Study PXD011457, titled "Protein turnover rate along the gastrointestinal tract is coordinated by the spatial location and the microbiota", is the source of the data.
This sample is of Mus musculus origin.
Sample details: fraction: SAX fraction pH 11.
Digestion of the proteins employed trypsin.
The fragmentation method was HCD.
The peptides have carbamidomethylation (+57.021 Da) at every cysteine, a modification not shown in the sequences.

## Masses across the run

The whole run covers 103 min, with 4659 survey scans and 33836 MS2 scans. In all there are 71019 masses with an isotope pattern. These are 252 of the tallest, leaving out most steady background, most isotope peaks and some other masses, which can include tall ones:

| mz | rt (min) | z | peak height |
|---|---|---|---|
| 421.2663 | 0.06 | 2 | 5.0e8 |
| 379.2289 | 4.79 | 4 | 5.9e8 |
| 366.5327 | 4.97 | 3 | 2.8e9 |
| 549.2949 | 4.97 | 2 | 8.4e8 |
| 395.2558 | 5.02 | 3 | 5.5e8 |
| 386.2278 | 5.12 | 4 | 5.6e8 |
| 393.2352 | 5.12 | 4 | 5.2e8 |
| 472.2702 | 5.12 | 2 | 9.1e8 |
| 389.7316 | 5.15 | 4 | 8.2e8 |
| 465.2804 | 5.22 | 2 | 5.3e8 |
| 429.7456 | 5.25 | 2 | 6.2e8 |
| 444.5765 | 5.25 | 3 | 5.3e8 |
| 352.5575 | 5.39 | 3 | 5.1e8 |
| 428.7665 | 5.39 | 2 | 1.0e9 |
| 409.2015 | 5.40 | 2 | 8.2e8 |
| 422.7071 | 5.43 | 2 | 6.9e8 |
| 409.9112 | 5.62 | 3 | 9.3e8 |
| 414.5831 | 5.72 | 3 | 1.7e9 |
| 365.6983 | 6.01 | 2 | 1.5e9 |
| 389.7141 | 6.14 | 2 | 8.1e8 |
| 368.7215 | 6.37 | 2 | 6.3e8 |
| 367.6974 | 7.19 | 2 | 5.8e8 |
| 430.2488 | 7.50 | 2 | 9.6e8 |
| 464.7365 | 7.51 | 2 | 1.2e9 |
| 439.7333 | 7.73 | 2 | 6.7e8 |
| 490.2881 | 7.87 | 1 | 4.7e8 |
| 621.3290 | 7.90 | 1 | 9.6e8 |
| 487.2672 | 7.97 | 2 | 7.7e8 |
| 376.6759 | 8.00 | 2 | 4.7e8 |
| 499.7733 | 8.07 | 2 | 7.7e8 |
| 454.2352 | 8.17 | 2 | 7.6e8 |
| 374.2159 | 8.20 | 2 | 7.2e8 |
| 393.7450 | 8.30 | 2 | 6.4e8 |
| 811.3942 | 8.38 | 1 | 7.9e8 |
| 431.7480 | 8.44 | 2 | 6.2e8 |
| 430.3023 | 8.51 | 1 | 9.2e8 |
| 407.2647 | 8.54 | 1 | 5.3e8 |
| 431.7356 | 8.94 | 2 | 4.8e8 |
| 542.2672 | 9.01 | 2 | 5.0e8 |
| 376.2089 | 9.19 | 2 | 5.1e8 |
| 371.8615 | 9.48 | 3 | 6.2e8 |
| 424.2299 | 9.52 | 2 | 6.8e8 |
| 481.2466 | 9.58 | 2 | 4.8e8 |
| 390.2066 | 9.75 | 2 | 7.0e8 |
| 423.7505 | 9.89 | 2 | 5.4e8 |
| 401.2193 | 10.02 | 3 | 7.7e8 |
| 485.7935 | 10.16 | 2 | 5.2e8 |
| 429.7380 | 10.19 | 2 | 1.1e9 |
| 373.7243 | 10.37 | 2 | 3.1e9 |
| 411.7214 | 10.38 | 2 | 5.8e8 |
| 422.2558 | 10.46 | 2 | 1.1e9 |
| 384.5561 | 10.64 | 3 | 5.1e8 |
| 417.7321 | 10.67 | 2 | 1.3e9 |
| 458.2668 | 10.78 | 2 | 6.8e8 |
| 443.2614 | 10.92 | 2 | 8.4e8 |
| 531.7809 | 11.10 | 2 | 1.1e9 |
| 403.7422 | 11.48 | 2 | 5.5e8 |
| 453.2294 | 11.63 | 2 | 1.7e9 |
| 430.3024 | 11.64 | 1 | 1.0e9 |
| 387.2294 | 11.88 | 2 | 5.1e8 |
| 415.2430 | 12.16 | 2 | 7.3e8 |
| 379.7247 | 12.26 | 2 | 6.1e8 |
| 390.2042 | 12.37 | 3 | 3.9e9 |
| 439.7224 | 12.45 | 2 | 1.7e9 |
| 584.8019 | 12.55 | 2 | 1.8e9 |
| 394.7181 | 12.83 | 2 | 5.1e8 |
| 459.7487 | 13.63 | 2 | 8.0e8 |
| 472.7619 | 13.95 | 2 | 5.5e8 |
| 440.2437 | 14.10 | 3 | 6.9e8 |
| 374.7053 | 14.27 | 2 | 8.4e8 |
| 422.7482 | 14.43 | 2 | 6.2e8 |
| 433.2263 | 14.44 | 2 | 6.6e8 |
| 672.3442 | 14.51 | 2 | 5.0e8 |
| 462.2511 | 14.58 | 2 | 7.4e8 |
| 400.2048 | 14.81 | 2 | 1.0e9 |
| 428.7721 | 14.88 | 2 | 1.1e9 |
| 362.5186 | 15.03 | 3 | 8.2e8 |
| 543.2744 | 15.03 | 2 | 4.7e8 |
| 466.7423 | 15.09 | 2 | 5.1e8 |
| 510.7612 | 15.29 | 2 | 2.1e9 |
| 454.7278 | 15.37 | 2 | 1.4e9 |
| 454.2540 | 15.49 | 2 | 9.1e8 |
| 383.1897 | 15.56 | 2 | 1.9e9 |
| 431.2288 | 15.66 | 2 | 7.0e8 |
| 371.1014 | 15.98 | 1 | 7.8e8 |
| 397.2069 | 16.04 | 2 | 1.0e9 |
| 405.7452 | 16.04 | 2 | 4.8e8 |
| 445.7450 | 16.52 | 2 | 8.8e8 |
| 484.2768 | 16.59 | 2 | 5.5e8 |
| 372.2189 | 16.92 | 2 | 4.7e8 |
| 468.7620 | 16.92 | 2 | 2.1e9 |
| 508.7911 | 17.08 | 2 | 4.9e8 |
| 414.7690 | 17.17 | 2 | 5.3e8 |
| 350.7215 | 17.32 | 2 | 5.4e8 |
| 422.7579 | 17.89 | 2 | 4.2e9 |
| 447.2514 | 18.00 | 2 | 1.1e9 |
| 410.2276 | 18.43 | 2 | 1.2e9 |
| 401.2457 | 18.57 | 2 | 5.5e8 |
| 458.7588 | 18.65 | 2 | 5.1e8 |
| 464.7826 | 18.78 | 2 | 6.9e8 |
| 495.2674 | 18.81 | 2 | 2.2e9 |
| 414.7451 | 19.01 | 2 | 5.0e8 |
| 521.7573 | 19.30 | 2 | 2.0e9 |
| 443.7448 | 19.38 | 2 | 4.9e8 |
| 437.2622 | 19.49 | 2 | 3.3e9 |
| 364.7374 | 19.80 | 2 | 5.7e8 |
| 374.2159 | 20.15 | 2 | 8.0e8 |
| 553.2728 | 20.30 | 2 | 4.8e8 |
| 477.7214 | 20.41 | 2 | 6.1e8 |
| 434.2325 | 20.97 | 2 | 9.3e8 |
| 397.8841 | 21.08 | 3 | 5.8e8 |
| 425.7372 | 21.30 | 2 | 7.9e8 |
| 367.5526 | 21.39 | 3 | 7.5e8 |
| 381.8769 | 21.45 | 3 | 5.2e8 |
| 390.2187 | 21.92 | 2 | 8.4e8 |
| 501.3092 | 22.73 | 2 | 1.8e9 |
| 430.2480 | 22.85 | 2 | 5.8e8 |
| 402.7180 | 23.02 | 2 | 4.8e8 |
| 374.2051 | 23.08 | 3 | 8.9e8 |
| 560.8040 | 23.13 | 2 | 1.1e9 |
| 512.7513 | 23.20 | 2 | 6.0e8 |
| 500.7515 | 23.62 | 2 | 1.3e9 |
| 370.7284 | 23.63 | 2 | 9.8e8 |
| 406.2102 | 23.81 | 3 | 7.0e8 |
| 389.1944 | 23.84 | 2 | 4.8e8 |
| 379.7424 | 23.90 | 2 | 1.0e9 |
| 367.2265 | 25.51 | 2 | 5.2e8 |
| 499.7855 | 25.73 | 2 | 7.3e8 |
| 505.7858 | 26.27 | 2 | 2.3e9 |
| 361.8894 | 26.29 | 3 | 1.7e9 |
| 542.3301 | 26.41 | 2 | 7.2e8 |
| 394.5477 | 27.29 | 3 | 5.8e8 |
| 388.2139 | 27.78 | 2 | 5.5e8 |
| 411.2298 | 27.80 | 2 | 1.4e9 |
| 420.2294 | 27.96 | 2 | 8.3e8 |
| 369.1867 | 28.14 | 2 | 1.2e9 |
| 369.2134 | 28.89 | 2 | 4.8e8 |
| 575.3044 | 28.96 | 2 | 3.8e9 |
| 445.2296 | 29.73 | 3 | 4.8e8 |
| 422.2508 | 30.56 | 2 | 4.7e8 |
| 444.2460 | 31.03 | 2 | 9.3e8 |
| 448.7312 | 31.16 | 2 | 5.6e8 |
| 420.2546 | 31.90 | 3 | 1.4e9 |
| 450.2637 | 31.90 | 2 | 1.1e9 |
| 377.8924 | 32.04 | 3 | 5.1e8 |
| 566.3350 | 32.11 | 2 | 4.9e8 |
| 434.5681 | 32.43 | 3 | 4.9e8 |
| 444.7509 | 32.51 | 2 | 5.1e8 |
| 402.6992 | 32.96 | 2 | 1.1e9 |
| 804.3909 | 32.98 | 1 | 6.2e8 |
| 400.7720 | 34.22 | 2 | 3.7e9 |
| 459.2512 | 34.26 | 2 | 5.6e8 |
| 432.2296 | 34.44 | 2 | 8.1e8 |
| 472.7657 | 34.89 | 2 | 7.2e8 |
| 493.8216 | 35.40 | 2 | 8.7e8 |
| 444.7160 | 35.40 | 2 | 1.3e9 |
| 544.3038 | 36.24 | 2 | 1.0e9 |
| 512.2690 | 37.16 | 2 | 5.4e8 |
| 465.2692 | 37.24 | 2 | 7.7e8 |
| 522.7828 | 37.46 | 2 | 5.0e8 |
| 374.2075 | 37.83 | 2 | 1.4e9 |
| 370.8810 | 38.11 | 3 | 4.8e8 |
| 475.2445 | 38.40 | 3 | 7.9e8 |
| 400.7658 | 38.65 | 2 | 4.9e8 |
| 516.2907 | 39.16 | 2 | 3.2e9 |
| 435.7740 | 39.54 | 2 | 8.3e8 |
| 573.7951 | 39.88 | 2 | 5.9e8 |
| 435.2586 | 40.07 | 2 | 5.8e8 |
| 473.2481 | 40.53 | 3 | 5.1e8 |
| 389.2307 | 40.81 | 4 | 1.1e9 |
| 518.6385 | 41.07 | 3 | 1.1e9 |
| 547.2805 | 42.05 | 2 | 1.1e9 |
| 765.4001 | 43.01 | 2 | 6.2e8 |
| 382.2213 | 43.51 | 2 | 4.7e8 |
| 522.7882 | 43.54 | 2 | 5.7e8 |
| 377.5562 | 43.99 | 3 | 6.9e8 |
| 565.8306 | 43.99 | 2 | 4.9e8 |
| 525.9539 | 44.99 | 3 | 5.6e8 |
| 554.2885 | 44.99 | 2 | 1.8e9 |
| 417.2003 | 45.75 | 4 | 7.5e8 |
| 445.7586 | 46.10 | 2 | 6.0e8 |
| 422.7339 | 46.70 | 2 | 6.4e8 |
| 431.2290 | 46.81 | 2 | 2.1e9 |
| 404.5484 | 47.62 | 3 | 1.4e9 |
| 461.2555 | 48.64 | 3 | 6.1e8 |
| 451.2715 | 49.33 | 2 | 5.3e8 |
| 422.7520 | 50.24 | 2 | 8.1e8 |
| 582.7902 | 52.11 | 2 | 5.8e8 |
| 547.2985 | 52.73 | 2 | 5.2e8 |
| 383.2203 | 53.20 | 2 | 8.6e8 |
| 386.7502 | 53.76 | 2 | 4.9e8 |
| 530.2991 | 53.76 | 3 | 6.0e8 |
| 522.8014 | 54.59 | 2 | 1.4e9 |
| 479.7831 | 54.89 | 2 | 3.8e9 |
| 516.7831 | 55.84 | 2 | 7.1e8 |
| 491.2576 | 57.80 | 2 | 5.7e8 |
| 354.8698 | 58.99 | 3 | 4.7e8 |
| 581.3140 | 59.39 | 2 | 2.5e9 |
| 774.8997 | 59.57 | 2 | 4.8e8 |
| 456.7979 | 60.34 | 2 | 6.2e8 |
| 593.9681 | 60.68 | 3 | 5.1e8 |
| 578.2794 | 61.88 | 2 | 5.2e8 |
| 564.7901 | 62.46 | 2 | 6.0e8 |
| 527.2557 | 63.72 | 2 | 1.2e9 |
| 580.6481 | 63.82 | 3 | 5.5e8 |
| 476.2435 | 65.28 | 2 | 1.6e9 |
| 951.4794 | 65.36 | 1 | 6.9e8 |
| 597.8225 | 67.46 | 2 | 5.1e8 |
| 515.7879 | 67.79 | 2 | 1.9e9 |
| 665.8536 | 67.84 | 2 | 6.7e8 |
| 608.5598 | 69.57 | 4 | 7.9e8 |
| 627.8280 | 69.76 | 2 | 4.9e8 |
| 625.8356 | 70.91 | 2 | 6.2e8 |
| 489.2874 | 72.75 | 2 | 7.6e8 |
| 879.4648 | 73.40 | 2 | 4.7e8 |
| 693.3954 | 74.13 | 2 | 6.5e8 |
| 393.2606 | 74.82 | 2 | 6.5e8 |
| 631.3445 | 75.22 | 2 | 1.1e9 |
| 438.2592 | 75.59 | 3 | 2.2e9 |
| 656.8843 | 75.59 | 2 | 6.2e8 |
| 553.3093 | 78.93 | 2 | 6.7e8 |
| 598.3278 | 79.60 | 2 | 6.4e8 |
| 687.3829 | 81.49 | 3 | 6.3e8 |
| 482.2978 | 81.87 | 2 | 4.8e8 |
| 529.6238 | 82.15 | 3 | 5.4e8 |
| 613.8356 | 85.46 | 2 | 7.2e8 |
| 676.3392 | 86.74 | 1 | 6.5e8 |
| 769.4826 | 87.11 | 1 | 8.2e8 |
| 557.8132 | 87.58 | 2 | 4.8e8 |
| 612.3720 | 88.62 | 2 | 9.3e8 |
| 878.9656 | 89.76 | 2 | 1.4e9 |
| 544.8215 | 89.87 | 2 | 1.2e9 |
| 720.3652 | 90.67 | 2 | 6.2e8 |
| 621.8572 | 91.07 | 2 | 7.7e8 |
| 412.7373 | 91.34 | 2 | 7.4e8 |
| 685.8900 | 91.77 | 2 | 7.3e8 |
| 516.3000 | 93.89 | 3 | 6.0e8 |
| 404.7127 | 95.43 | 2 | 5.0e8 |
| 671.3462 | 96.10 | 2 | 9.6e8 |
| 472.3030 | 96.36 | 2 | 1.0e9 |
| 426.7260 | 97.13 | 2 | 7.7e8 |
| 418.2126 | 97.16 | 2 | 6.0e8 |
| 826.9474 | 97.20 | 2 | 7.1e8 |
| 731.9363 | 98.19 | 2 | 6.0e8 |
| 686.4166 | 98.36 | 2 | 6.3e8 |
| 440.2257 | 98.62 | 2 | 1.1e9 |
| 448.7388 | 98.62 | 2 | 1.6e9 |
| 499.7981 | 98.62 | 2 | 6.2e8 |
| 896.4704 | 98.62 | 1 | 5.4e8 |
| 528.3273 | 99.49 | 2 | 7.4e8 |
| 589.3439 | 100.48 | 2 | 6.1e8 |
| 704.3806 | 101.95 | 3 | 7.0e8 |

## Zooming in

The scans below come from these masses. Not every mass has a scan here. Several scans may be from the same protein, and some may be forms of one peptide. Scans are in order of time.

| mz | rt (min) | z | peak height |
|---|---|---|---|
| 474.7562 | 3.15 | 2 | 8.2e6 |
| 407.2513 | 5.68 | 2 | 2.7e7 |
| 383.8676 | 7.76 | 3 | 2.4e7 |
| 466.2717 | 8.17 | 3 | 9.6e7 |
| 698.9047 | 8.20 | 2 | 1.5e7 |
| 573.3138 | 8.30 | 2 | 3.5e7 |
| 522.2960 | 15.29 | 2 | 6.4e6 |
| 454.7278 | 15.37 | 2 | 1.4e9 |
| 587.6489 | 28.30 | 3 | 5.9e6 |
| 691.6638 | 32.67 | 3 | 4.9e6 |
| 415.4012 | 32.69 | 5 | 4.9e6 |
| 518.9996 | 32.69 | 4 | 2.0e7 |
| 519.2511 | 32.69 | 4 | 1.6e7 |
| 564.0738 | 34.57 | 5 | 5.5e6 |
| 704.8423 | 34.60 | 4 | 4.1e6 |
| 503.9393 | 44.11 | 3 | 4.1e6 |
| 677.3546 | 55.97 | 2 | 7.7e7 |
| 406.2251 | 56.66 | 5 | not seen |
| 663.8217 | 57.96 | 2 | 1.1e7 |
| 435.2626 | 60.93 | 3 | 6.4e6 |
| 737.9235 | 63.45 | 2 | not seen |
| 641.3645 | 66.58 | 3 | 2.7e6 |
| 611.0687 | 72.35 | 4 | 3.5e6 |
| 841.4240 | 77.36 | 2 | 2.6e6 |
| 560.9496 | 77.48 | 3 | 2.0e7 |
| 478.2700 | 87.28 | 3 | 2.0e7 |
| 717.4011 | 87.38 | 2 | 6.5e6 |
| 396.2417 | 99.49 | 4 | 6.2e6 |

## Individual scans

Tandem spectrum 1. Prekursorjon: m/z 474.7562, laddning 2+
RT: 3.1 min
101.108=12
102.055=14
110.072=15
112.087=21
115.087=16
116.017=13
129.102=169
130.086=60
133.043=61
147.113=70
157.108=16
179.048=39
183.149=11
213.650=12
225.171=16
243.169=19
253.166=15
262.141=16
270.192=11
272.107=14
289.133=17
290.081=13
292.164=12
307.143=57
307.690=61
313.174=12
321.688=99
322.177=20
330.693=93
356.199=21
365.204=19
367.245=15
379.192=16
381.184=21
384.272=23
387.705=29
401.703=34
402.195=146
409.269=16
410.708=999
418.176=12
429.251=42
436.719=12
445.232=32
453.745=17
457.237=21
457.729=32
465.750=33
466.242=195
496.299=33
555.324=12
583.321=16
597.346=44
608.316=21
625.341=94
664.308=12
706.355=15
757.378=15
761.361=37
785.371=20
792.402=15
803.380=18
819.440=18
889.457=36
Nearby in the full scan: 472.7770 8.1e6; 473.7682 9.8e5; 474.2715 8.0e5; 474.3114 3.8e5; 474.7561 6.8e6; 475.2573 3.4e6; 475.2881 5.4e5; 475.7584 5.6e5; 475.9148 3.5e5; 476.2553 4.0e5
Proposed sequence: RLRSECK (prob. 99%)
Protein: Cytoplasmic FMR1-interacting protein 1 (Cyfip1, Q7TMB8)
Interpreted peaks:
- 101.108: immonium K
- 102.055: immonium E
- 112.087: immonium R-NH3
- 129.102: y1-H2O
- 130.086: y1-NH3
- 133.043: immonium C(cam)
- 147.113: y1
- 253.166: b2-NH3
- 270.192: b2
- 289.133: y2-H2O
- 307.143: y2
- 313.174: b5-NH3++
- 321.688: b5++
- 401.703: b6++
- 409.269: b3-NH3
- 418.176: y3-H2O
- 465.750: p-H2O++
- 466.242: p-NH3++
- 496.299: b4-NH3
- 625.341: b5-NH3
- 785.371: b6-NH3
- 792.402: y6

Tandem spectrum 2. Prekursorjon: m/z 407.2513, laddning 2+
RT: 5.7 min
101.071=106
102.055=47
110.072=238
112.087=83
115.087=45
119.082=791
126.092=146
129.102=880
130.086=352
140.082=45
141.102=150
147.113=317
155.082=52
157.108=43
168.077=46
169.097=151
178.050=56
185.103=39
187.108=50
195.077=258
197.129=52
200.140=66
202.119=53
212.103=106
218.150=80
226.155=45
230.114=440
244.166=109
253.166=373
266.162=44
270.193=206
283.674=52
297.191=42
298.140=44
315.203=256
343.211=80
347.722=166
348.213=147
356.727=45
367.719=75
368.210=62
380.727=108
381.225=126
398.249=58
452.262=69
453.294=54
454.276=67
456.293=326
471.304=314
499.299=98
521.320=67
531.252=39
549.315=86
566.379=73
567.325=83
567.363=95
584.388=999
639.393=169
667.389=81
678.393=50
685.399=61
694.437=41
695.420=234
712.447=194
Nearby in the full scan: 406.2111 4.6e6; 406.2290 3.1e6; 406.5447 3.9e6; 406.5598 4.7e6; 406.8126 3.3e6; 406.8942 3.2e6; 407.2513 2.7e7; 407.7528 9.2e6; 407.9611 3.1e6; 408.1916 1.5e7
Proposed sequence: TQIRPAK (prob. 99%)
Protein: Glutaryl-CoA dehydrogenase, mitochondrial (Gcdh, Q60759)
Interpreted peaks:
- 101.071: immonium Q
- 112.087: immonium R-NH3
- 129.102: y1-H2O
- 130.086: y1-NH3
- 147.113: y1
- 200.140: y2-H2O
- 202.119: a2
- 212.103: b2-H2O
- 218.150: y2
- 230.114: b2
- 297.191: y3-H2O
- 315.203: y3
- 348.213: y6-NH3++
- 356.727: y6++
- 398.249: p-H2O++
- 453.294: y4-H2O
- 454.276: y4-NH3
- 471.304: y4
- 499.299: b4
- 567.363: y5-NH3
- 584.388: y5
- 639.393: a6
- 667.389: b6
- 695.420: y6-NH3
- 712.447: y6

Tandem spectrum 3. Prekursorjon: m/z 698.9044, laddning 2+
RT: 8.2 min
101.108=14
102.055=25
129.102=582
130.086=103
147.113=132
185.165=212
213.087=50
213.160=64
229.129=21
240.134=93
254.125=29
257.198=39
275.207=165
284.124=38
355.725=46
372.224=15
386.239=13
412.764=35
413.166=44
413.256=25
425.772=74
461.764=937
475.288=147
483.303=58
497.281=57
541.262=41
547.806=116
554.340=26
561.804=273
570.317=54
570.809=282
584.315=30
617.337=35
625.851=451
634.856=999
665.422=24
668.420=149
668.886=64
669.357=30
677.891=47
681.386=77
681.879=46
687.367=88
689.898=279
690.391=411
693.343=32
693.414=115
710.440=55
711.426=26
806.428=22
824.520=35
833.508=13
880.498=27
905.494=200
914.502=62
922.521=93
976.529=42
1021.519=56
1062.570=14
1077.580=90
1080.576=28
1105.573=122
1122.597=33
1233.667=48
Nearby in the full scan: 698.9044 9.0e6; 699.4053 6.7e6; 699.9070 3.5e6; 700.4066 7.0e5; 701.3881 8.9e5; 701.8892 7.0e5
Proposed sequence: VLNRARPDAEKK (prob. 99%)
Protein: Actin-related protein 2/3 complex subunit 2 (Arpc2, Q9CVB6)
Interpreted peaks:
- 101.108: immonium K
- 102.055: immonium E
- 129.102: y1-H2O
- 130.086: y1-NH3
- 147.113: y1
- 185.165: a2
- 213.087: internal PD
- 213.160: b2
- 257.198: y2-H2O
- 275.207: y2
- 284.124: internal PDA
- 355.725: b6++
- 386.239: y3-H2O
- 413.166: internal PDAE
- 461.764: b8++
- 475.288: y4
- 483.303: b4
- 497.281: b9++
- 541.262: internal PDAEK
- 554.340: b5
- 561.804: b10++
- 584.315: y10-NH3++
- 617.337: b11-NH3++
- 625.851: b11++
- 669.357: y6-H2O
- 687.367: y6
- 689.898: p-H2O++
- 690.391: p-NH3++
- 693.414: b6-NH3
- 710.440: b6
- 905.494: b8-NH3
- 914.502: y8
- 922.521: b8
- 976.529: b9-NH3
- 1105.573: b10-NH3
- 1122.597: b10
- 1233.667: b11-NH3

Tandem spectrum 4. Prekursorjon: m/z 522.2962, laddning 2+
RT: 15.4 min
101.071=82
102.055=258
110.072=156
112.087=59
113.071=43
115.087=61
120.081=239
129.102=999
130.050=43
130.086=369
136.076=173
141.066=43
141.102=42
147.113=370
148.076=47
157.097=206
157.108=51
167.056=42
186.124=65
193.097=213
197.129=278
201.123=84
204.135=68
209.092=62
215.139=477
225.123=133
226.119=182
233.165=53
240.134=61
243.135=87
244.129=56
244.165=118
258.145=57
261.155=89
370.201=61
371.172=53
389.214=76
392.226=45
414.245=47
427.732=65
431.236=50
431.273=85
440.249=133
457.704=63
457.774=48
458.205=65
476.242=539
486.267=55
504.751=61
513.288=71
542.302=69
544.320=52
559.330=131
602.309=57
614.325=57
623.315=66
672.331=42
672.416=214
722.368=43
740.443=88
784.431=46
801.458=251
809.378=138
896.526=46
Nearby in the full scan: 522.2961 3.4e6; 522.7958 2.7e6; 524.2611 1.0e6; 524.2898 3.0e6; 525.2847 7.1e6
Proposed sequence: ELELQRQK (prob. 99%)
Protein: GRB10-interacting GYF protein 2 (Gigyf2, Q6Y7W8)
Interpreted peaks:
- 101.071: immonium Q
- 102.055: a1
- 112.087: immonium R-NH3
- 129.102: y1-H2O
- 130.086: y1-NH3
- 147.113: y1
- 215.139: a2
- 225.123: b2-H2O
- 243.135: b2
- 258.145: y2-NH3
- 392.226: y6-H2O++
- 414.245: y3-NH3
- 431.273: y3
- 457.774: y7++
- 513.288: p-H2O++
- 542.302: y4-NH3
- 559.330: y4
- 672.416: y5
- 784.431: y6-NH3
- 801.458: y6
- 896.526: y7-H2O

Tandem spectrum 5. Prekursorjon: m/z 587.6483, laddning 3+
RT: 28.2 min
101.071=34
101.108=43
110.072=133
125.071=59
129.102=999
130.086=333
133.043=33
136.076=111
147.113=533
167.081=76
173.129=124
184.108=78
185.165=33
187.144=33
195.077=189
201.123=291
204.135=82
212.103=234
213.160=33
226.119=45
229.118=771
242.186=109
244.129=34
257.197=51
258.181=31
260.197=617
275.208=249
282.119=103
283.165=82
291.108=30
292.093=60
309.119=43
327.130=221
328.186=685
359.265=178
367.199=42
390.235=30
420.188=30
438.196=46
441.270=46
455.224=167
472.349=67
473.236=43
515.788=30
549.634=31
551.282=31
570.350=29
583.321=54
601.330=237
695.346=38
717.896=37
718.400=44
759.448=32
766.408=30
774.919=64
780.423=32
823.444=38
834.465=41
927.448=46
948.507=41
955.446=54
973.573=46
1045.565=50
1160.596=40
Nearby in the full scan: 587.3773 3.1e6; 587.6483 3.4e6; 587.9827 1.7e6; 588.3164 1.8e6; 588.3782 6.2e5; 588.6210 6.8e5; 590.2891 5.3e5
Proposed sequence: NPNYIRCIKPNDKK selected as M+1 (prob. 99%)
Protein: Unconventional myosin-Ib (Myo1b, P46735)
Interpreted peaks:
- 101.108: immonium K
- 129.102: y1-H2O
- 130.086: y1-NH3
- 133.043: immonium C(cam)
- 136.076: immonium Y
- 147.113: y1
- 184.108: a2
- 195.077: b2-NH3
- 212.103: b2
- 244.129: y4-NH3++
- 257.197: y2-H2O
- 258.181: y2-NH3
- 275.208: y2
- 309.119: b3-NH3
- 327.130: internal PND
- 390.235: y3
- 455.224: internal KPND
- 583.321: y5-H2O
- 601.330: y5
- 717.896: y11++
- 718.400: y11++ iso1
- 766.408: y12-NH3++
- 774.919: y12++
- 823.444: y13++

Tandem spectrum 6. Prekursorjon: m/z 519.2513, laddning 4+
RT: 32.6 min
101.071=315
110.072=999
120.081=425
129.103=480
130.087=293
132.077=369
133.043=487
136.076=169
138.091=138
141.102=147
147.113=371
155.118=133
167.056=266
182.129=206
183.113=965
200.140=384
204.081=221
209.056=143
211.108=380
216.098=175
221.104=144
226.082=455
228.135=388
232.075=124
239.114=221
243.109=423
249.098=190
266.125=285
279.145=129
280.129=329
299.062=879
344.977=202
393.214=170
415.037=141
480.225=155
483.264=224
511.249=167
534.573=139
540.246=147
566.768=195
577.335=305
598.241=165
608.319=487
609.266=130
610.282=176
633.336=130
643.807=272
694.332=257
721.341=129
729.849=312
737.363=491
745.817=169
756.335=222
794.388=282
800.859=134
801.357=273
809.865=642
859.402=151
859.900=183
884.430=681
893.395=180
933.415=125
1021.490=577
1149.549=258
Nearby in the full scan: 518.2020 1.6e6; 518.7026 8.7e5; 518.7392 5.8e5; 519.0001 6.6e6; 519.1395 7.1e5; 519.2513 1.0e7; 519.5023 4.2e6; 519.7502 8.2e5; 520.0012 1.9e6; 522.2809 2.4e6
Proposed sequence: LNQVCATHQHFESRMSK selected as M+1 (prob. 99%)
Protein: Unconventional myosin-Ib (Myo1b, P46735)
Interpreted peaks:
- 101.071: immonium Q
- 110.072: immonium H
- 120.081: immonium F
- 129.103: y1-H2O
- 130.087: y1-NH3
- 133.043: immonium C(cam)
- 147.113: y1
- 200.140: a2
- 204.081: internal CA-CO
- 211.108: b2-NH3
- 221.104: internal TH-H2O
- 228.135: b2
- 232.075: internal CA
- 239.114: internal TH
- 243.109: internal NQ
- 266.125: internal HQ
- 511.249: y8++
- 540.246: y13+++
- 566.768: y9-NH3++
- 608.319: y5
- 643.807: y10++
- 694.332: y11++
- 721.341: y12-NH3++
- 729.849: y12++
- 737.363: y6
- 800.859: y13-H2O++
- 801.357: y13-NH3++
- 809.865: y13++
- 859.402: y14++
- 859.900: y14++ iso1
- 884.430: y7
- 1021.490: y8
- 1149.549: y9

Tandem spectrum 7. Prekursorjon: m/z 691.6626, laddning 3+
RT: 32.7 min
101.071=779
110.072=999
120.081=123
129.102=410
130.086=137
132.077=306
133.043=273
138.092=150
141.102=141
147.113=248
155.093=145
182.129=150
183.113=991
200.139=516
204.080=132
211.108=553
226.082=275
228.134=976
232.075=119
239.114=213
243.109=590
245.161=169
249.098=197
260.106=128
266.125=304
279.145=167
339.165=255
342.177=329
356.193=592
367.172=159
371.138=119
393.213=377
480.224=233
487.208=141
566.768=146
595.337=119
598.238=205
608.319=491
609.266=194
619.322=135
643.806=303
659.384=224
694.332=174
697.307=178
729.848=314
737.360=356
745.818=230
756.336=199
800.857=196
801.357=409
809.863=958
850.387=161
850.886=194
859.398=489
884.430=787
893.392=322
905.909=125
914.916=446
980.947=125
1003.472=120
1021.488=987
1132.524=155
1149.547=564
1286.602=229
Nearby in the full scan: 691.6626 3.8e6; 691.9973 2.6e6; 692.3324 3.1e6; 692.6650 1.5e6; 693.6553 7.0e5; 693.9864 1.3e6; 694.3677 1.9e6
Proposed sequence: LNQVCATHQHFESRMSK (prob. 99%)
Protein: Unconventional myosin-Ib (Myo1b, P46735)
Interpreted peaks:
- 101.071: immonium Q
- 110.072: immonium H
- 120.081: immonium F
- 129.102: y1-H2O
- 130.086: y1-NH3
- 133.043: immonium C(cam)
- 147.113: y1
- 200.139: a2
- 204.080: internal CA-CO
- 211.108: b2-NH3
- 228.134: b2
- 232.075: internal CA
- 239.114: internal TH
- 243.109: internal NQ
- 260.106: internal VC
- 266.125: internal HQ
- 339.165: b3-NH3
- 342.177: internal NQV
- 356.193: b3
- 367.172: internal THQ
- 566.768: y9-NH3++
- 608.319: y5
- 643.806: y10++
- 694.332: y11++
- 729.848: y12++
- 737.360: y6
- 800.857: y13-H2O++
- 801.357: y13-NH3++
- 809.863: y13++
- 850.387: y14-H2O++
- 850.886: y14-NH3++
- 859.398: y14++
- 884.430: y7
- 914.916: y15-NH3++
- 1003.472: y8-H2O
- 1021.488: y8
- 1132.524: y9-NH3
- 1149.547: y9
- 1286.602: y10

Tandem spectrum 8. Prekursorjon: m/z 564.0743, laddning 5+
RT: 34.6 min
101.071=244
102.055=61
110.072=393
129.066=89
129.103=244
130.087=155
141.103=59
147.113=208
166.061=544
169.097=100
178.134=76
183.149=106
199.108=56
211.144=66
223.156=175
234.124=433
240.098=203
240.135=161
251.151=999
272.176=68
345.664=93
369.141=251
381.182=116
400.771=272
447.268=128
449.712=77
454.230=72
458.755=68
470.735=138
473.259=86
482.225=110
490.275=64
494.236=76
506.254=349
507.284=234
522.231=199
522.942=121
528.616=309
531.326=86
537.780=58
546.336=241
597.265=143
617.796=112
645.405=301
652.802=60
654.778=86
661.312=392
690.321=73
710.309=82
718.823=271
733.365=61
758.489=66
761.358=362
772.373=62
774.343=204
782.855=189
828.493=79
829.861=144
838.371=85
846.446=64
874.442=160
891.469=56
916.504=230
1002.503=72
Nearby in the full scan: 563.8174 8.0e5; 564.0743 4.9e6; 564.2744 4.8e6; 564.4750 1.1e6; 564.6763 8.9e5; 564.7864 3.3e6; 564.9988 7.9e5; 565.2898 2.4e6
Proposed sequence: IHPEASHPAAIQQDSCEEREVREK (prob. 99%)
Protein: Protein Niban 1 (Niban1, Q3UW53)
Interpreted peaks:
- 101.071: immonium Q
- 102.055: immonium E
- 110.072: immonium H
- 129.103: y1-H2O
- 130.087: y1-NH3
- 147.113: y1
- 223.156: a2
- 240.135: internal PAA
- 251.151: b2
- 470.735: b9++
- 473.259: y7++
- 506.254: b10++
- 522.231: internal PEASH
- 531.326: y4
- 537.780: y8++
- 617.796: y9++
- 652.802: y10-NH3++
- 661.312: y10++
- 710.309: y11-NH3++
- 718.823: y11++
- 772.373: b7
- 774.343: y12-NH3++
- 782.855: y12++
- 838.371: y13-NH3++

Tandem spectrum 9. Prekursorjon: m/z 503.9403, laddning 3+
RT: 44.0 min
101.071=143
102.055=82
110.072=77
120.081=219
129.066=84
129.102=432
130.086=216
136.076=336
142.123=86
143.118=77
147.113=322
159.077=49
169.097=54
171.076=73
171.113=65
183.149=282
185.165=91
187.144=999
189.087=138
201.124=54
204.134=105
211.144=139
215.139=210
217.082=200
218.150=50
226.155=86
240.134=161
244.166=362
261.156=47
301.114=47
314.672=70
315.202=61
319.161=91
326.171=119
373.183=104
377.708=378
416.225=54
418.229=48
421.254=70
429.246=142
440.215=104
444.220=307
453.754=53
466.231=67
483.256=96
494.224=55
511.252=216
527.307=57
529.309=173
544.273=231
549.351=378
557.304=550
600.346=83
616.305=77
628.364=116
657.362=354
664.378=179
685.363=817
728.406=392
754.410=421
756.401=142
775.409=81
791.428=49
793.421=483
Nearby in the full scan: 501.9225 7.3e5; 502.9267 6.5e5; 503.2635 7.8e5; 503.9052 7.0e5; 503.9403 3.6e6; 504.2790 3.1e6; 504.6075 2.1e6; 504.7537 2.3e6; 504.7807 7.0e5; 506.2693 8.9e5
Proposed sequence: RSEALAGAPLDNAPK (prob. 99%)
Protein: Large ribosomal subunit protein bL12m (Mrpl12, Q9DB15)
Interpreted peaks:
- 102.055: immonium E
- 129.102: y1-H2O
- 130.086: y1-NH3
- 147.113: y1
- 226.155: y2-H2O
- 244.166: y2
- 301.114: internal DNA
- 314.672: b6++
- 315.202: y3
- 326.171: internal PLD
- 373.183: b3
- 377.708: y7++
- 416.225: a4
- 418.229: b9-H2O++
- 429.246: y4
- 440.215: internal PLDN
- 444.220: b4
- 511.252: internal PLDNA
- 529.309: a5
- 544.273: y5
- 557.304: b5
- 657.362: y6
- 685.363: b7
- 728.406: a8
- 754.410: y7
- 756.401: b8

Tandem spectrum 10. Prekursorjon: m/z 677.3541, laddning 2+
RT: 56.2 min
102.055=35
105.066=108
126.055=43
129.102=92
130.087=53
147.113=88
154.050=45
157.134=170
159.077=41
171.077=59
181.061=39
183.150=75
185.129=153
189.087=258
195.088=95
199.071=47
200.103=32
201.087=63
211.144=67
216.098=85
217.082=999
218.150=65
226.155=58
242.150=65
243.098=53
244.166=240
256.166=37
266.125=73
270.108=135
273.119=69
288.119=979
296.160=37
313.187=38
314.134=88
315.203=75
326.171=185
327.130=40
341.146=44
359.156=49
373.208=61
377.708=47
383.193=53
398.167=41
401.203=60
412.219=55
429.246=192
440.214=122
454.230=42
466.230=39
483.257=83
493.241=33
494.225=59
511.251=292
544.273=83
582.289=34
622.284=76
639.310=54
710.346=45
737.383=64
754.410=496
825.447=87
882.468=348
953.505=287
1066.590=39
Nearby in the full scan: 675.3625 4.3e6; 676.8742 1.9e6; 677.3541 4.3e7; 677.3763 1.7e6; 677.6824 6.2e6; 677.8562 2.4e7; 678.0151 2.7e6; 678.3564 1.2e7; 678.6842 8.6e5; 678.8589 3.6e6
Compared with scan 9, this peptide measures about 156.11 Da lighter. Recurring here: scan 9's y1, y2, y3, y4, y5, y7 and y7++. Moved by the same mass: scan 9's b3 to 217.082 (b2 here), b4 to 288.119 (b3 here), b5 to 401.203 (b4 here).
Proposed sequence: SEALAGAPLDNAPK (prob. 99%)
Protein: Large ribosomal subunit protein bL12m (Mrpl12, Q9DB15)
Interpreted peaks:
- 102.055: immonium E
- 129.102: y1-H2O
- 130.087: y1-NH3
- 147.113: y1
- 157.134: internal AL-CO
- 183.150: internal PL-CO
- 185.129: internal AL
- 189.087: a2
- 199.071: b2-H2O
- 200.103: internal AGA
- 201.087: internal EA
- 211.144: internal PL
- 217.082: b2
- 226.155: y2-H2O
- 242.150: internal LAG
- 244.166: y2
- 256.166: internal ALA
- 270.108: b3-H2O
- 288.119: b3
- 313.187: internal ALAG
- 315.203: y3
- 326.171: internal PLD
- 373.208: a4
- 377.708: y7++
- 383.193: b4-H2O
- 398.167: internal DNAP
- 401.203: b4
- 412.219: y4-NH3
- 429.246: y4
- 440.214: internal PLDN
- 454.230: b5-H2O
- 511.251: b6-H2O
- 544.273: y5
- 582.289: b7-H2O
- 737.383: y7-NH3
- 754.410: y7
- 825.447: y8
- 882.468: y9
- 953.505: y10
- 1066.590: y11

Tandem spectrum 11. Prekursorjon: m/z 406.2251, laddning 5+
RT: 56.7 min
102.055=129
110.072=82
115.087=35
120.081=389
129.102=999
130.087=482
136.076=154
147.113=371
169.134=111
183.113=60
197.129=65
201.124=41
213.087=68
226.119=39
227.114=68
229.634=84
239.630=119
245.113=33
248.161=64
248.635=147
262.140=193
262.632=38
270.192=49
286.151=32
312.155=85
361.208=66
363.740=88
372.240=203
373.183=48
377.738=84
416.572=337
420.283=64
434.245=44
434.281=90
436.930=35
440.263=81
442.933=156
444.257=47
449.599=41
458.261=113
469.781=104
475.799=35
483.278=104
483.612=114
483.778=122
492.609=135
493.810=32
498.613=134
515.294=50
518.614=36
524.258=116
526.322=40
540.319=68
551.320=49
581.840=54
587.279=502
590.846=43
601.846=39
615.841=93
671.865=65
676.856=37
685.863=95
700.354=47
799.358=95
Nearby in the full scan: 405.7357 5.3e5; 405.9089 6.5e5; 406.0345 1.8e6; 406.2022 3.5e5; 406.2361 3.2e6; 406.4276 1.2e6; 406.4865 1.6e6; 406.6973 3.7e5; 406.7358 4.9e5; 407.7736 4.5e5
Proposed sequence: ERTHFTVRLTEAKPVDK (prob. 90%)
Protein: Large ribosomal subunit protein bL12m (Mrpl12, Q9DB15)
Interpreted peaks:
- 102.055: a1
- 110.072: immonium H
- 120.081: immonium F
- 129.102: y1-H2O
- 130.087: y1-NH3
- 147.113: y1
- 229.634: y4++
- 245.113: y2-NH3
- 262.140: y2
- 262.632: b4++
- 286.151: b2
- 312.155: internal PVD
- 361.208: y3
- 458.261: y4
- 524.258: b4
- 676.856: b11-H2O++
- 685.863: b11++

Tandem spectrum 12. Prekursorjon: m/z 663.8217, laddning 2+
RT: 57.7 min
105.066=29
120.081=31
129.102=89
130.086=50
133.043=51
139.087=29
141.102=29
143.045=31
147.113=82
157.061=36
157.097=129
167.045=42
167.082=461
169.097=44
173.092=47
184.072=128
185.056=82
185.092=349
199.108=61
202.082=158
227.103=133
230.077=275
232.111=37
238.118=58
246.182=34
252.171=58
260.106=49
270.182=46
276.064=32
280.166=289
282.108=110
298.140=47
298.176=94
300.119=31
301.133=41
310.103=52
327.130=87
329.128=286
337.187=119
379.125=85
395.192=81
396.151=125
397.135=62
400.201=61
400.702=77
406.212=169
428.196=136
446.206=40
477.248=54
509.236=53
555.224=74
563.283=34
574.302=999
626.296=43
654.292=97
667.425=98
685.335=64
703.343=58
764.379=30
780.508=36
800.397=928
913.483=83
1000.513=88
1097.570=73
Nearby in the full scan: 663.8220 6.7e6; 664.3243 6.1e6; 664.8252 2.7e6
Proposed sequence: NDPSLPEPACVK (prob. 99%)
Protein: Asparagine--tRNA ligase, cytoplasmic (Nars1, Q8BP47)
Interpreted peaks:
- 129.102: y1-H2O
- 130.086: y1-NH3
- 133.043: immonium C(cam)
- 141.102: internal PA-CO
- 147.113: y1
- 157.097: internal PS-CO
- 167.082: internal PS-H2O
- 169.097: internal PA
- 185.092: internal PS
- 199.108: internal PE-CO
- 202.082: a2
- 227.103: internal PE
- 230.077: b2
- 232.111: internal CV-CO
- 246.182: y2
- 260.106: internal CV
- 280.166: internal PSL-H2O
- 282.108: internal DPS-H2O
- 298.140: internal EPA
- 298.176: internal PSL
- 300.119: internal DPS
- 310.103: b3-NH3
- 327.130: b3
- 329.128: internal PAC
- 395.192: internal PEPA
- 396.151: b4-H2O
- 397.135: b4-NH3
- 400.702: y7++
- 406.212: y3
- 428.196: internal PACV
- 477.248: y4
- 509.236: b5-H2O
- 555.224: internal PEPAC
- 574.302: y5
- 654.292: internal PEPACV
- 685.335: y6-H2O
- 703.343: y6
- 800.397: y7
- 913.483: y8
- 1000.513: y9
- 1097.570: y10

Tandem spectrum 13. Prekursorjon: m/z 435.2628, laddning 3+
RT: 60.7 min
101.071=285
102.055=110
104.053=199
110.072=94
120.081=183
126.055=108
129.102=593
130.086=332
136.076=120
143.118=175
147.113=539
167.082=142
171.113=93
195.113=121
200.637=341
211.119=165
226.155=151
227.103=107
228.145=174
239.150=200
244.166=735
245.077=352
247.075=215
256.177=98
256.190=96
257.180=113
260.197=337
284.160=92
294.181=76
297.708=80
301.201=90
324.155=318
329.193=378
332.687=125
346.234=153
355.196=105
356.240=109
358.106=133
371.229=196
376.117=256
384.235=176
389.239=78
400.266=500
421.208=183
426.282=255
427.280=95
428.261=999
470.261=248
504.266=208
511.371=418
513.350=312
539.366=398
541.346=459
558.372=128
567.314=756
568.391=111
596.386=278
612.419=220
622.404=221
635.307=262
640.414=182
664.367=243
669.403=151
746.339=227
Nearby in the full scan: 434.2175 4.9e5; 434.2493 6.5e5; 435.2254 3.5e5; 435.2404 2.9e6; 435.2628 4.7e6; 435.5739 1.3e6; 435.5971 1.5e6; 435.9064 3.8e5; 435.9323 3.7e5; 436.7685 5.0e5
Proposed sequence: VRLGLTPPPEPK (prob. 99%)
Protein: U4/U6 small nuclear ribonucleoprotein Prp3 (Prpf3, Q922U1)
Interpreted peaks:
- 102.055: immonium E
- 120.081: b2-NH3++
- 129.102: y1-H2O
- 130.086: y1-NH3
- 147.113: y1
- 226.155: y2-H2O
- 239.150: b2-NH3
- 244.166: y2
- 256.177: b2
- 284.160: y5++
- 324.155: internal PPE
- 332.687: y6++
- 355.196: y3-H2O
- 421.208: internal PPPE
- 426.282: b4
- 470.261: y4
- 511.371: a5
- 539.366: b5
- 567.314: y5
- 612.419: a6
- 622.404: b6-H2O
- 640.414: b6
- 664.367: y6

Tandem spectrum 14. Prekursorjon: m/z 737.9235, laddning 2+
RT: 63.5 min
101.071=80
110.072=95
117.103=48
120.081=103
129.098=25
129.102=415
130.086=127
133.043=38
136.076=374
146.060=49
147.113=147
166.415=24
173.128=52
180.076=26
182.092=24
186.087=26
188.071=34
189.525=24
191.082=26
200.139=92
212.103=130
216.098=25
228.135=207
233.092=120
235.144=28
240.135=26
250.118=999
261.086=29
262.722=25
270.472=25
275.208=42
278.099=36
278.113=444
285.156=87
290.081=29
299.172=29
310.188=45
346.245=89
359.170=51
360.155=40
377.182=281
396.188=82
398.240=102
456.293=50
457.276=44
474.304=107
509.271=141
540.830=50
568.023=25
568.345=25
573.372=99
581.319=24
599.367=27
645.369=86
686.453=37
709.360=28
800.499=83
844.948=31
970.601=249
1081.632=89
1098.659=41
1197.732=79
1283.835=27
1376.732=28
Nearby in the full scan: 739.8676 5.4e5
Proposed sequence: NYVQGINLVQAKK (prob. 99%)
Protein: Large ribosomal subunit protein bL12m (Mrpl12, Q9DB15)
Interpreted peaks:
- 101.071: immonium Q
- 129.102: y1-H2O
- 130.086: y1-NH3
- 136.076: immonium Y
- 147.113: y1
- 186.087: internal QG
- 200.139: internal AK
- 228.135: internal VQ
- 250.118: a2
- 261.086: b2-NH3
- 275.208: y2
- 278.113: b2
- 285.156: internal VQG
- 299.172: internal QGI
- 346.245: y3
- 359.170: b3-H2O
- 360.155: b3-NH3
- 377.182: b3
- 398.240: internal VQGI
- 456.293: y4-H2O
- 457.276: y4-NH3
- 474.304: y4
- 573.372: y5
- 599.367: y11++
- 686.453: y6
- 800.499: y7
- 970.601: y9
- 1081.632: y10-NH3
- 1098.659: y10
- 1197.732: y11

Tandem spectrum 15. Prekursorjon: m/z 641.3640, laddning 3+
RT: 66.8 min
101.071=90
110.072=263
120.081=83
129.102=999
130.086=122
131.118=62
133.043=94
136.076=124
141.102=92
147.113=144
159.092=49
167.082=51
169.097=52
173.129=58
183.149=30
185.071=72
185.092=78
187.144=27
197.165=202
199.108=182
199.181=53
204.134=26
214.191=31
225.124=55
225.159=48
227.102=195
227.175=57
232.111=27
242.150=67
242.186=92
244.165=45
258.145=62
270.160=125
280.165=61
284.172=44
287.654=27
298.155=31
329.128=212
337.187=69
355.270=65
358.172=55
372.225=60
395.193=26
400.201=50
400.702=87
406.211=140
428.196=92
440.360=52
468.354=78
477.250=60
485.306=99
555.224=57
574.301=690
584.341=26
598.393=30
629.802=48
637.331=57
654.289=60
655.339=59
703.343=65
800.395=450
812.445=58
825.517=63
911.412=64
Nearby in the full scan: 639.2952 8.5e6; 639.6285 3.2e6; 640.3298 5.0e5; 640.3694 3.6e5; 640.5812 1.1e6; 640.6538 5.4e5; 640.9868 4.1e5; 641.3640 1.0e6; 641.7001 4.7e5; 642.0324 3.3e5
Compared with scan 12, the neutral mass is about 595.44 Da heavier. Shared peaks include that scan's y1, y3, y4, y5, y6, y7 and y7++. Moved by the same mass: scan 12's b2 to 825.517 (b7 here).
Proposed sequence: KIIIKNDPSLPEPACVK (prob. 99%)
Protein: Asparagine--tRNA ligase, cytoplasmic (Nars1, Q8BP47)
Interpreted peaks:
- 129.102: y1-H2O
- 130.086: y1-NH3
- 133.043: immonium C(cam)
- 147.113: y1
- 214.191: a2
- 225.159: b2-NH3
- 242.186: b2
- 287.654: y5++
- 329.128: internal PAC
- 355.270: b3
- 358.172: internal KND
- 395.193: internal PEPA
- 400.702: y7++
- 406.211: y3
- 428.196: internal PACV
- 440.360: a4
- 468.354: b4
- 477.250: y4
- 555.224: internal PEPAC
- 574.301: y5
- 654.289: internal PEPACV
- 703.343: y6
- 800.395: y7
- 825.517: b7

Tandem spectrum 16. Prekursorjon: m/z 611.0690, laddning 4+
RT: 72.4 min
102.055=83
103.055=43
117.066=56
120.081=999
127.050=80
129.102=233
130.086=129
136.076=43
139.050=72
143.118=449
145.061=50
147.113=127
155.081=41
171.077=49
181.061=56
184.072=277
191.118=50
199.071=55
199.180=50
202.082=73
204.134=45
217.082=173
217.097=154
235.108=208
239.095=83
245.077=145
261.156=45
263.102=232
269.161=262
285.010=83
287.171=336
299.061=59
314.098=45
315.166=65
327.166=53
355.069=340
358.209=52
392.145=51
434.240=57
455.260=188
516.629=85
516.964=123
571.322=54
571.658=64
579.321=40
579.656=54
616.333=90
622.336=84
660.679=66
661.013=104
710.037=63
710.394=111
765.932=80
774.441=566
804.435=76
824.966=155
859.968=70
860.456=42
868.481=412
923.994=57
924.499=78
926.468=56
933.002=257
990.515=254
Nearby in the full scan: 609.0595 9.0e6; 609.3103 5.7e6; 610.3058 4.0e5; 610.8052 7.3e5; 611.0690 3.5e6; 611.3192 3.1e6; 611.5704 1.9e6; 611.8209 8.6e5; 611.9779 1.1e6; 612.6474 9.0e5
Proposed sequence: GSGIFDESTPVQTRQRLNPPGGK (prob. 99%)
Protein: Jupiter microtubule associated homolog 2 (Jpt2, Q6PGH2)
Interpreted peaks:
- 102.055: immonium E
- 117.066: a2
- 120.081: immonium F
- 127.050: b2-H2O
- 129.102: y1-H2O
- 130.086: y1-NH3
- 145.061: b2
- 147.113: y1
- 155.081: internal PG
- 184.072: b3-H2O
- 199.071: internal ES-H2O
- 202.082: b3
- 204.134: y2
- 217.082: internal ES
- 235.108: internal FD-CO
- 245.077: internal DE
- 261.156: y3
- 263.102: internal FD
- 287.171: a4
- 315.166: b4
- 358.209: y4
- 392.145: internal FDE
- 455.260: y5
- 516.629: y14+++
- 516.964: y14+++ iso1
- 579.321: y16+++
- 579.656: y16+++ iso1
- 622.336: y17+++
- 660.679: y18+++
- 661.013: y18+++ iso1
- 710.394: internal PVQTRQ
- 765.932: y14-NH3++
- 774.441: y14++
- 824.966: y15++
- 859.968: y16-NH3++
- 868.481: y16++
- 923.994: y17-H2O++
- 924.499: y17-H2O++ iso1
- 933.002: y17++
- 990.515: y18++

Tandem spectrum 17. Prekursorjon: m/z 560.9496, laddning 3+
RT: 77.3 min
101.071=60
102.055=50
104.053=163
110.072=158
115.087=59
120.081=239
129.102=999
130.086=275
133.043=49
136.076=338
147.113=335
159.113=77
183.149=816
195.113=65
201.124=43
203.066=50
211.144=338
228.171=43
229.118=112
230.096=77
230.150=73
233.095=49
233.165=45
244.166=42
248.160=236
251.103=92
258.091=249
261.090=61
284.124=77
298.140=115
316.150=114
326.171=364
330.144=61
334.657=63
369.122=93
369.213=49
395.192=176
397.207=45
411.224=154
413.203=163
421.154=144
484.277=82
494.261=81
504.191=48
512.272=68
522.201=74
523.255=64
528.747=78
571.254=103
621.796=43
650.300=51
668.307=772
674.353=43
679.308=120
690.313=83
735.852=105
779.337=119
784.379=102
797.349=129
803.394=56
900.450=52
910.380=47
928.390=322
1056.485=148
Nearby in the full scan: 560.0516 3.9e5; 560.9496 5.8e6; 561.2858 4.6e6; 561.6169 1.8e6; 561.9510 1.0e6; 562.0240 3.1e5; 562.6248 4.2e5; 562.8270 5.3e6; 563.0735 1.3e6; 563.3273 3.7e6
Proposed sequence: LPLDSVKMEPCYTK (prob. 99%)
Protein: Protein Niban 1 (Niban1, Q3UW53)
Interpreted peaks:
- 102.055: immonium E
- 104.053: immonium M
- 129.102: y1-H2O
- 130.086: y1-NH3
- 133.043: immonium C(cam)
- 136.076: immonium Y
- 147.113: y1
- 183.149: a2
- 201.124: internal LD-CO
- 203.066: internal DS
- 211.144: b2
- 228.171: internal VK
- 229.118: internal LD
- 230.096: internal PC-CO
- 230.150: y2-H2O
- 233.095: internal ME-CO
- 248.160: y2
- 258.091: internal PC
- 261.090: internal ME
- 298.140: internal LDS-H2O
- 316.150: internal LDS
- 326.171: internal PLD
- 334.657: y5++
- 411.224: y3
- 413.203: internal PLDS
- 421.154: internal PCY
- 512.272: internal PLDSV
- 522.201: internal PCYT
- 523.255: y13+++
- 528.747: y8++
- 571.254: y4
- 621.796: y10++
- 650.300: y5-H2O
- 668.307: y5
- 679.308: y11++
- 735.852: y12++
- 779.337: y6-H2O
- 784.379: y13++
- 797.349: y6
- 910.380: y7-H2O
- 928.390: y7
- 1056.485: y8

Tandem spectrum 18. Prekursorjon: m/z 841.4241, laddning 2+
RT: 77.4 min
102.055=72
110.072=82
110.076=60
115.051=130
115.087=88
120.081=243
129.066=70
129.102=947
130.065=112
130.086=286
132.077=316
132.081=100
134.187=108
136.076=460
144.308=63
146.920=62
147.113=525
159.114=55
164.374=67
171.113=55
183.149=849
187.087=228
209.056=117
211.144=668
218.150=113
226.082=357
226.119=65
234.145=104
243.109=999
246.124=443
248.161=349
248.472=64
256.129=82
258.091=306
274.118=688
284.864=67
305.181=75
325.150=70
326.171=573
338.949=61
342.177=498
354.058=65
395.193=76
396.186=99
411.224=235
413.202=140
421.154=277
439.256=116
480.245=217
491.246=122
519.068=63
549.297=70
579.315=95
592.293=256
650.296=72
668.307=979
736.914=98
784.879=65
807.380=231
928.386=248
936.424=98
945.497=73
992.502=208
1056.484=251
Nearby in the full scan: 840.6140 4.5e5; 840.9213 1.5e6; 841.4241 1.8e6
Proposed sequence: LPLDSVKMEPCYTK selected as M+1 (prob. 99%)
Protein: Protein Niban 1 (Niban1, Q3UW53)
Interpreted peaks:
- 102.055: immonium E
- 129.102: y1-H2O
- 130.086: y1-NH3
- 136.076: immonium Y
- 147.113: y1
- 183.149: a2
- 211.144: b2
- 248.161: y2
- 326.171: internal PLD
- 411.224: y3
- 413.202: internal PLDS
- 421.154: internal PCY
- 439.256: b4
- 650.296: y5-H2O
- 668.307: y5
- 928.386: y7
- 1056.484: y8

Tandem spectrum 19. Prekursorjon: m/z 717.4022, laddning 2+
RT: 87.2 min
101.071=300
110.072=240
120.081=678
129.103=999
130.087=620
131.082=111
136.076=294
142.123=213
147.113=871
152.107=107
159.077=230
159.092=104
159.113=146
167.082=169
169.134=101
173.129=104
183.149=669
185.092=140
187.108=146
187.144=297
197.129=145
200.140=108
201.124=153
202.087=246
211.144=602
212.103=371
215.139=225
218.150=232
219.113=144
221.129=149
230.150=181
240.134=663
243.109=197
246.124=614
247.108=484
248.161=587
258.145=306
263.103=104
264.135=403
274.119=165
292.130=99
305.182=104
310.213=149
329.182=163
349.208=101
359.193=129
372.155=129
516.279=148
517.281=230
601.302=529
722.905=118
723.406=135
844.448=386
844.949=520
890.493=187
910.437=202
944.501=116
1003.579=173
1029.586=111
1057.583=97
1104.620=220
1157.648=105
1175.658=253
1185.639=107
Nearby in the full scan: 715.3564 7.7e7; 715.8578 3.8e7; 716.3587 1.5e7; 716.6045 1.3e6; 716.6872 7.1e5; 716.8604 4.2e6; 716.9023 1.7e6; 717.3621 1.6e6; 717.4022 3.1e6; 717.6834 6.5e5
Proposed sequence: ASVATLMRNLQTK selected as M+1 (prob. 99%)
Protein: Unconventional myosin-Ib (Myo1b, P46735)
Interpreted peaks:
- 101.071: immonium Q
- 129.103: y1-H2O
- 130.087: y1-NH3
- 131.082: a2
- 147.113: y1
- 159.077: b2
- 230.150: a3
- 240.134: b3-H2O
- 248.161: y2
- 258.145: b3
- 329.182: b4
- 359.193: y3-NH3
- 890.493: y7
- 944.501: b9
- 1003.579: y8
- 1029.586: a10
- 1057.583: b10
- 1104.620: y9
- 1157.648: y10-H2O
- 1175.658: y10
- 1185.639: b11

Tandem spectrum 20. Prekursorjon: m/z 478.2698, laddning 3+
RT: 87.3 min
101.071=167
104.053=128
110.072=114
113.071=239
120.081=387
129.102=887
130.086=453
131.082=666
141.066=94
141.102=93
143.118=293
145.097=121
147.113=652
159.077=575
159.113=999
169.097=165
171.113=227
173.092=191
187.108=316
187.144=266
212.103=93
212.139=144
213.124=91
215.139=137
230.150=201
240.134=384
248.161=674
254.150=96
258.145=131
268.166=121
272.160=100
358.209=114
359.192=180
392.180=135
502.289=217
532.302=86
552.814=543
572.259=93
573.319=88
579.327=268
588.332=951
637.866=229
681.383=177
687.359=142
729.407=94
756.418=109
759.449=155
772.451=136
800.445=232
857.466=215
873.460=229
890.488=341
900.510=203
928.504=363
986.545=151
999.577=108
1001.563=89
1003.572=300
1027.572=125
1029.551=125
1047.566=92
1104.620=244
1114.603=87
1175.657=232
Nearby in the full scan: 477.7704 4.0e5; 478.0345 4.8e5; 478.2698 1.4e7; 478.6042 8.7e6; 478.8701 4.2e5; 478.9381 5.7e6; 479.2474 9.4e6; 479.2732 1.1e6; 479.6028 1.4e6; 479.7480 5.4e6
Proposed sequence: ASVATLMRNLQTK (prob. 99%)
Protein: Unconventional myosin-Ib (Myo1b, P46735)
Interpreted peaks:
- 101.071: immonium Q
- 104.053: immonium M
- 129.102: y1-H2O
- 130.086: y1-NH3
- 131.082: a2
- 141.066: b2-H2O
- 143.118: internal VA-CO
- 145.097: internal AT-CO
- 147.113: y1
- 159.077: b2
- 159.113: internal SV-CO
- 169.097: internal SV-H2O
- 171.113: internal VA
- 173.092: internal AT
- 187.108: internal SV
- 187.144: internal TL-CO
- 215.139: internal TL
- 230.150: a3
- 240.134: b3-H2O
- 248.161: y2
- 254.150: internal VAT-H2O
- 258.145: b3
- 272.160: internal VAT
- 358.209: y3-H2O
- 359.192: y3-NH3
- 502.289: y8++
- 552.814: y9++
- 579.327: y10-H2O++
- 588.332: y10++
- 637.866: y11++
- 681.383: y12++
- 759.449: y6
- 873.460: y7-NH3
- 890.488: y7
- 986.545: y8-NH3
- 1003.572: y8
- 1104.620: y9
- 1175.657: y10

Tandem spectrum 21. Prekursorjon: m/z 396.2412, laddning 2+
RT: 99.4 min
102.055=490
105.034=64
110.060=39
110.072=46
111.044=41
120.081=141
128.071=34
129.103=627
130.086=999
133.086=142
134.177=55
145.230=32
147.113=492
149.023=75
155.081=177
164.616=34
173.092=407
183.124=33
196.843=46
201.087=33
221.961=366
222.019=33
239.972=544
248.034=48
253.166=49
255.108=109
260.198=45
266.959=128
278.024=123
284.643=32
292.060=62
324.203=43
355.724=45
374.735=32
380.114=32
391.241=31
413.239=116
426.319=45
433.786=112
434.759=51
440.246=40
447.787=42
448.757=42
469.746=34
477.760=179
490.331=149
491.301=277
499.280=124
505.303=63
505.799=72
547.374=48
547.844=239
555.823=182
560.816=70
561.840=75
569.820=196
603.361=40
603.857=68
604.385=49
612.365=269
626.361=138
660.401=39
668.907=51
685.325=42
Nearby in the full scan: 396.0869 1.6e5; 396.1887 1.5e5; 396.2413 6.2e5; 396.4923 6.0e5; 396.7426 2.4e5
Proposed sequence: none found

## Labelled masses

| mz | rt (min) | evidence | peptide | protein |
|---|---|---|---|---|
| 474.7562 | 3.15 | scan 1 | RLRSECK | Cyfip1 |
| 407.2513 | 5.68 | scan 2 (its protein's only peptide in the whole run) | TQIRPAK | Gcdh (rests on one peptide) |
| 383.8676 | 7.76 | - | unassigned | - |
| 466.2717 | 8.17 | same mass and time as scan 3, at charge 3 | VLNRARPDAEKK | Arpc2 |
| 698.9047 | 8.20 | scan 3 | VLNRARPDAEKK | Arpc2 |
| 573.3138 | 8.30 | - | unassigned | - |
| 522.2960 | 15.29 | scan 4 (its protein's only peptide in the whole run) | ELELQRQK | Gigyf2 (rests on one peptide) |
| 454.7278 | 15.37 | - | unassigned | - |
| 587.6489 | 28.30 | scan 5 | NPNYIRCIKPNDKK selected as M+1 | Myo1b |
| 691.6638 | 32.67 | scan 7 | LNQVCATHQHFESRMSK | Myo1b |
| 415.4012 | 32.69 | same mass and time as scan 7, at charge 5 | LNQVCATHQHFESRMSK | Myo1b |
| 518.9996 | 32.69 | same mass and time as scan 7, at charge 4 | LNQVCATHQHFESRMSK | Myo1b |
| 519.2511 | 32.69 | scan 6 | LNQVCATHQHFESRMSK selected as M+1 | Myo1b |
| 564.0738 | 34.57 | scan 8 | IHPEASHPAAIQQDSCEEREVREK | Niban1 |
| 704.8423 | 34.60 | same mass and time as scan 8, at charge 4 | IHPEASHPAAIQQDSCEEREVREK | Niban1 |
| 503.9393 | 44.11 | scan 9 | RSEALAGAPLDNAPK | Mrpl12 |
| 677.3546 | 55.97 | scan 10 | SEALAGAPLDNAPK | Mrpl12 |
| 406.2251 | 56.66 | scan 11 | ERTHFTVRLTEAKPVDK | Mrpl12 |
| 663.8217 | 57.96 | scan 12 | NDPSLPEPACVK | Nars1 |
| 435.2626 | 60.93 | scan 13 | VRLGLTPPPEPK | Prpf3 |
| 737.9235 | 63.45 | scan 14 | NYVQGINLVQAKK | Mrpl12 |
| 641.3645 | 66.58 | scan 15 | KIIIKNDPSLPEPACVK | Nars1 |
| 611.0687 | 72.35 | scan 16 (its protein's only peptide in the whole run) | GSGIFDESTPVQTRQRLNPPGGK | Jpt2 (rests on one peptide) |
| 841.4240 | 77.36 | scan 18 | LPLDSVKMEPCYTK selected as M+1 | Niban1 |
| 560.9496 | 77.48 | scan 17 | LPLDSVKMEPCYTK | Niban1 |
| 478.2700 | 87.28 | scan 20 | ASVATLMRNLQTK | Myo1b |
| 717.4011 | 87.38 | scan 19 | ASVATLMRNLQTK selected as M+1 | Myo1b |
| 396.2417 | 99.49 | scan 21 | unassigned | - |

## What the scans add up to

- Scans 5, 6, 7, 19 and 20: 3 peptides of Unconventional myosin-Ib (Myo1b, P46735). These scans cover residues 479-495 and 576-602 of its 1107 residues.
- Scans 8, 17 and 18: 2 peptides of Protein Niban 1 (Niban1, Q3UW53). These scans cover residues 398-411 and 741-764 of its 926 residues.
- Scans 9, 10, 11 and 14: 4 peptides of Large ribosomal subunit protein bL12m (Mrpl12, Q9DB15). These scans cover residues 45-59, 129-145 and 154-166 of its 201 residues.
- Scans 12 and 15: 2 peptides of Asparagine--tRNA ligase, cytoplasmic (Nars1, Q8BP47). These scans cover residues 111-127 of its 559 residues.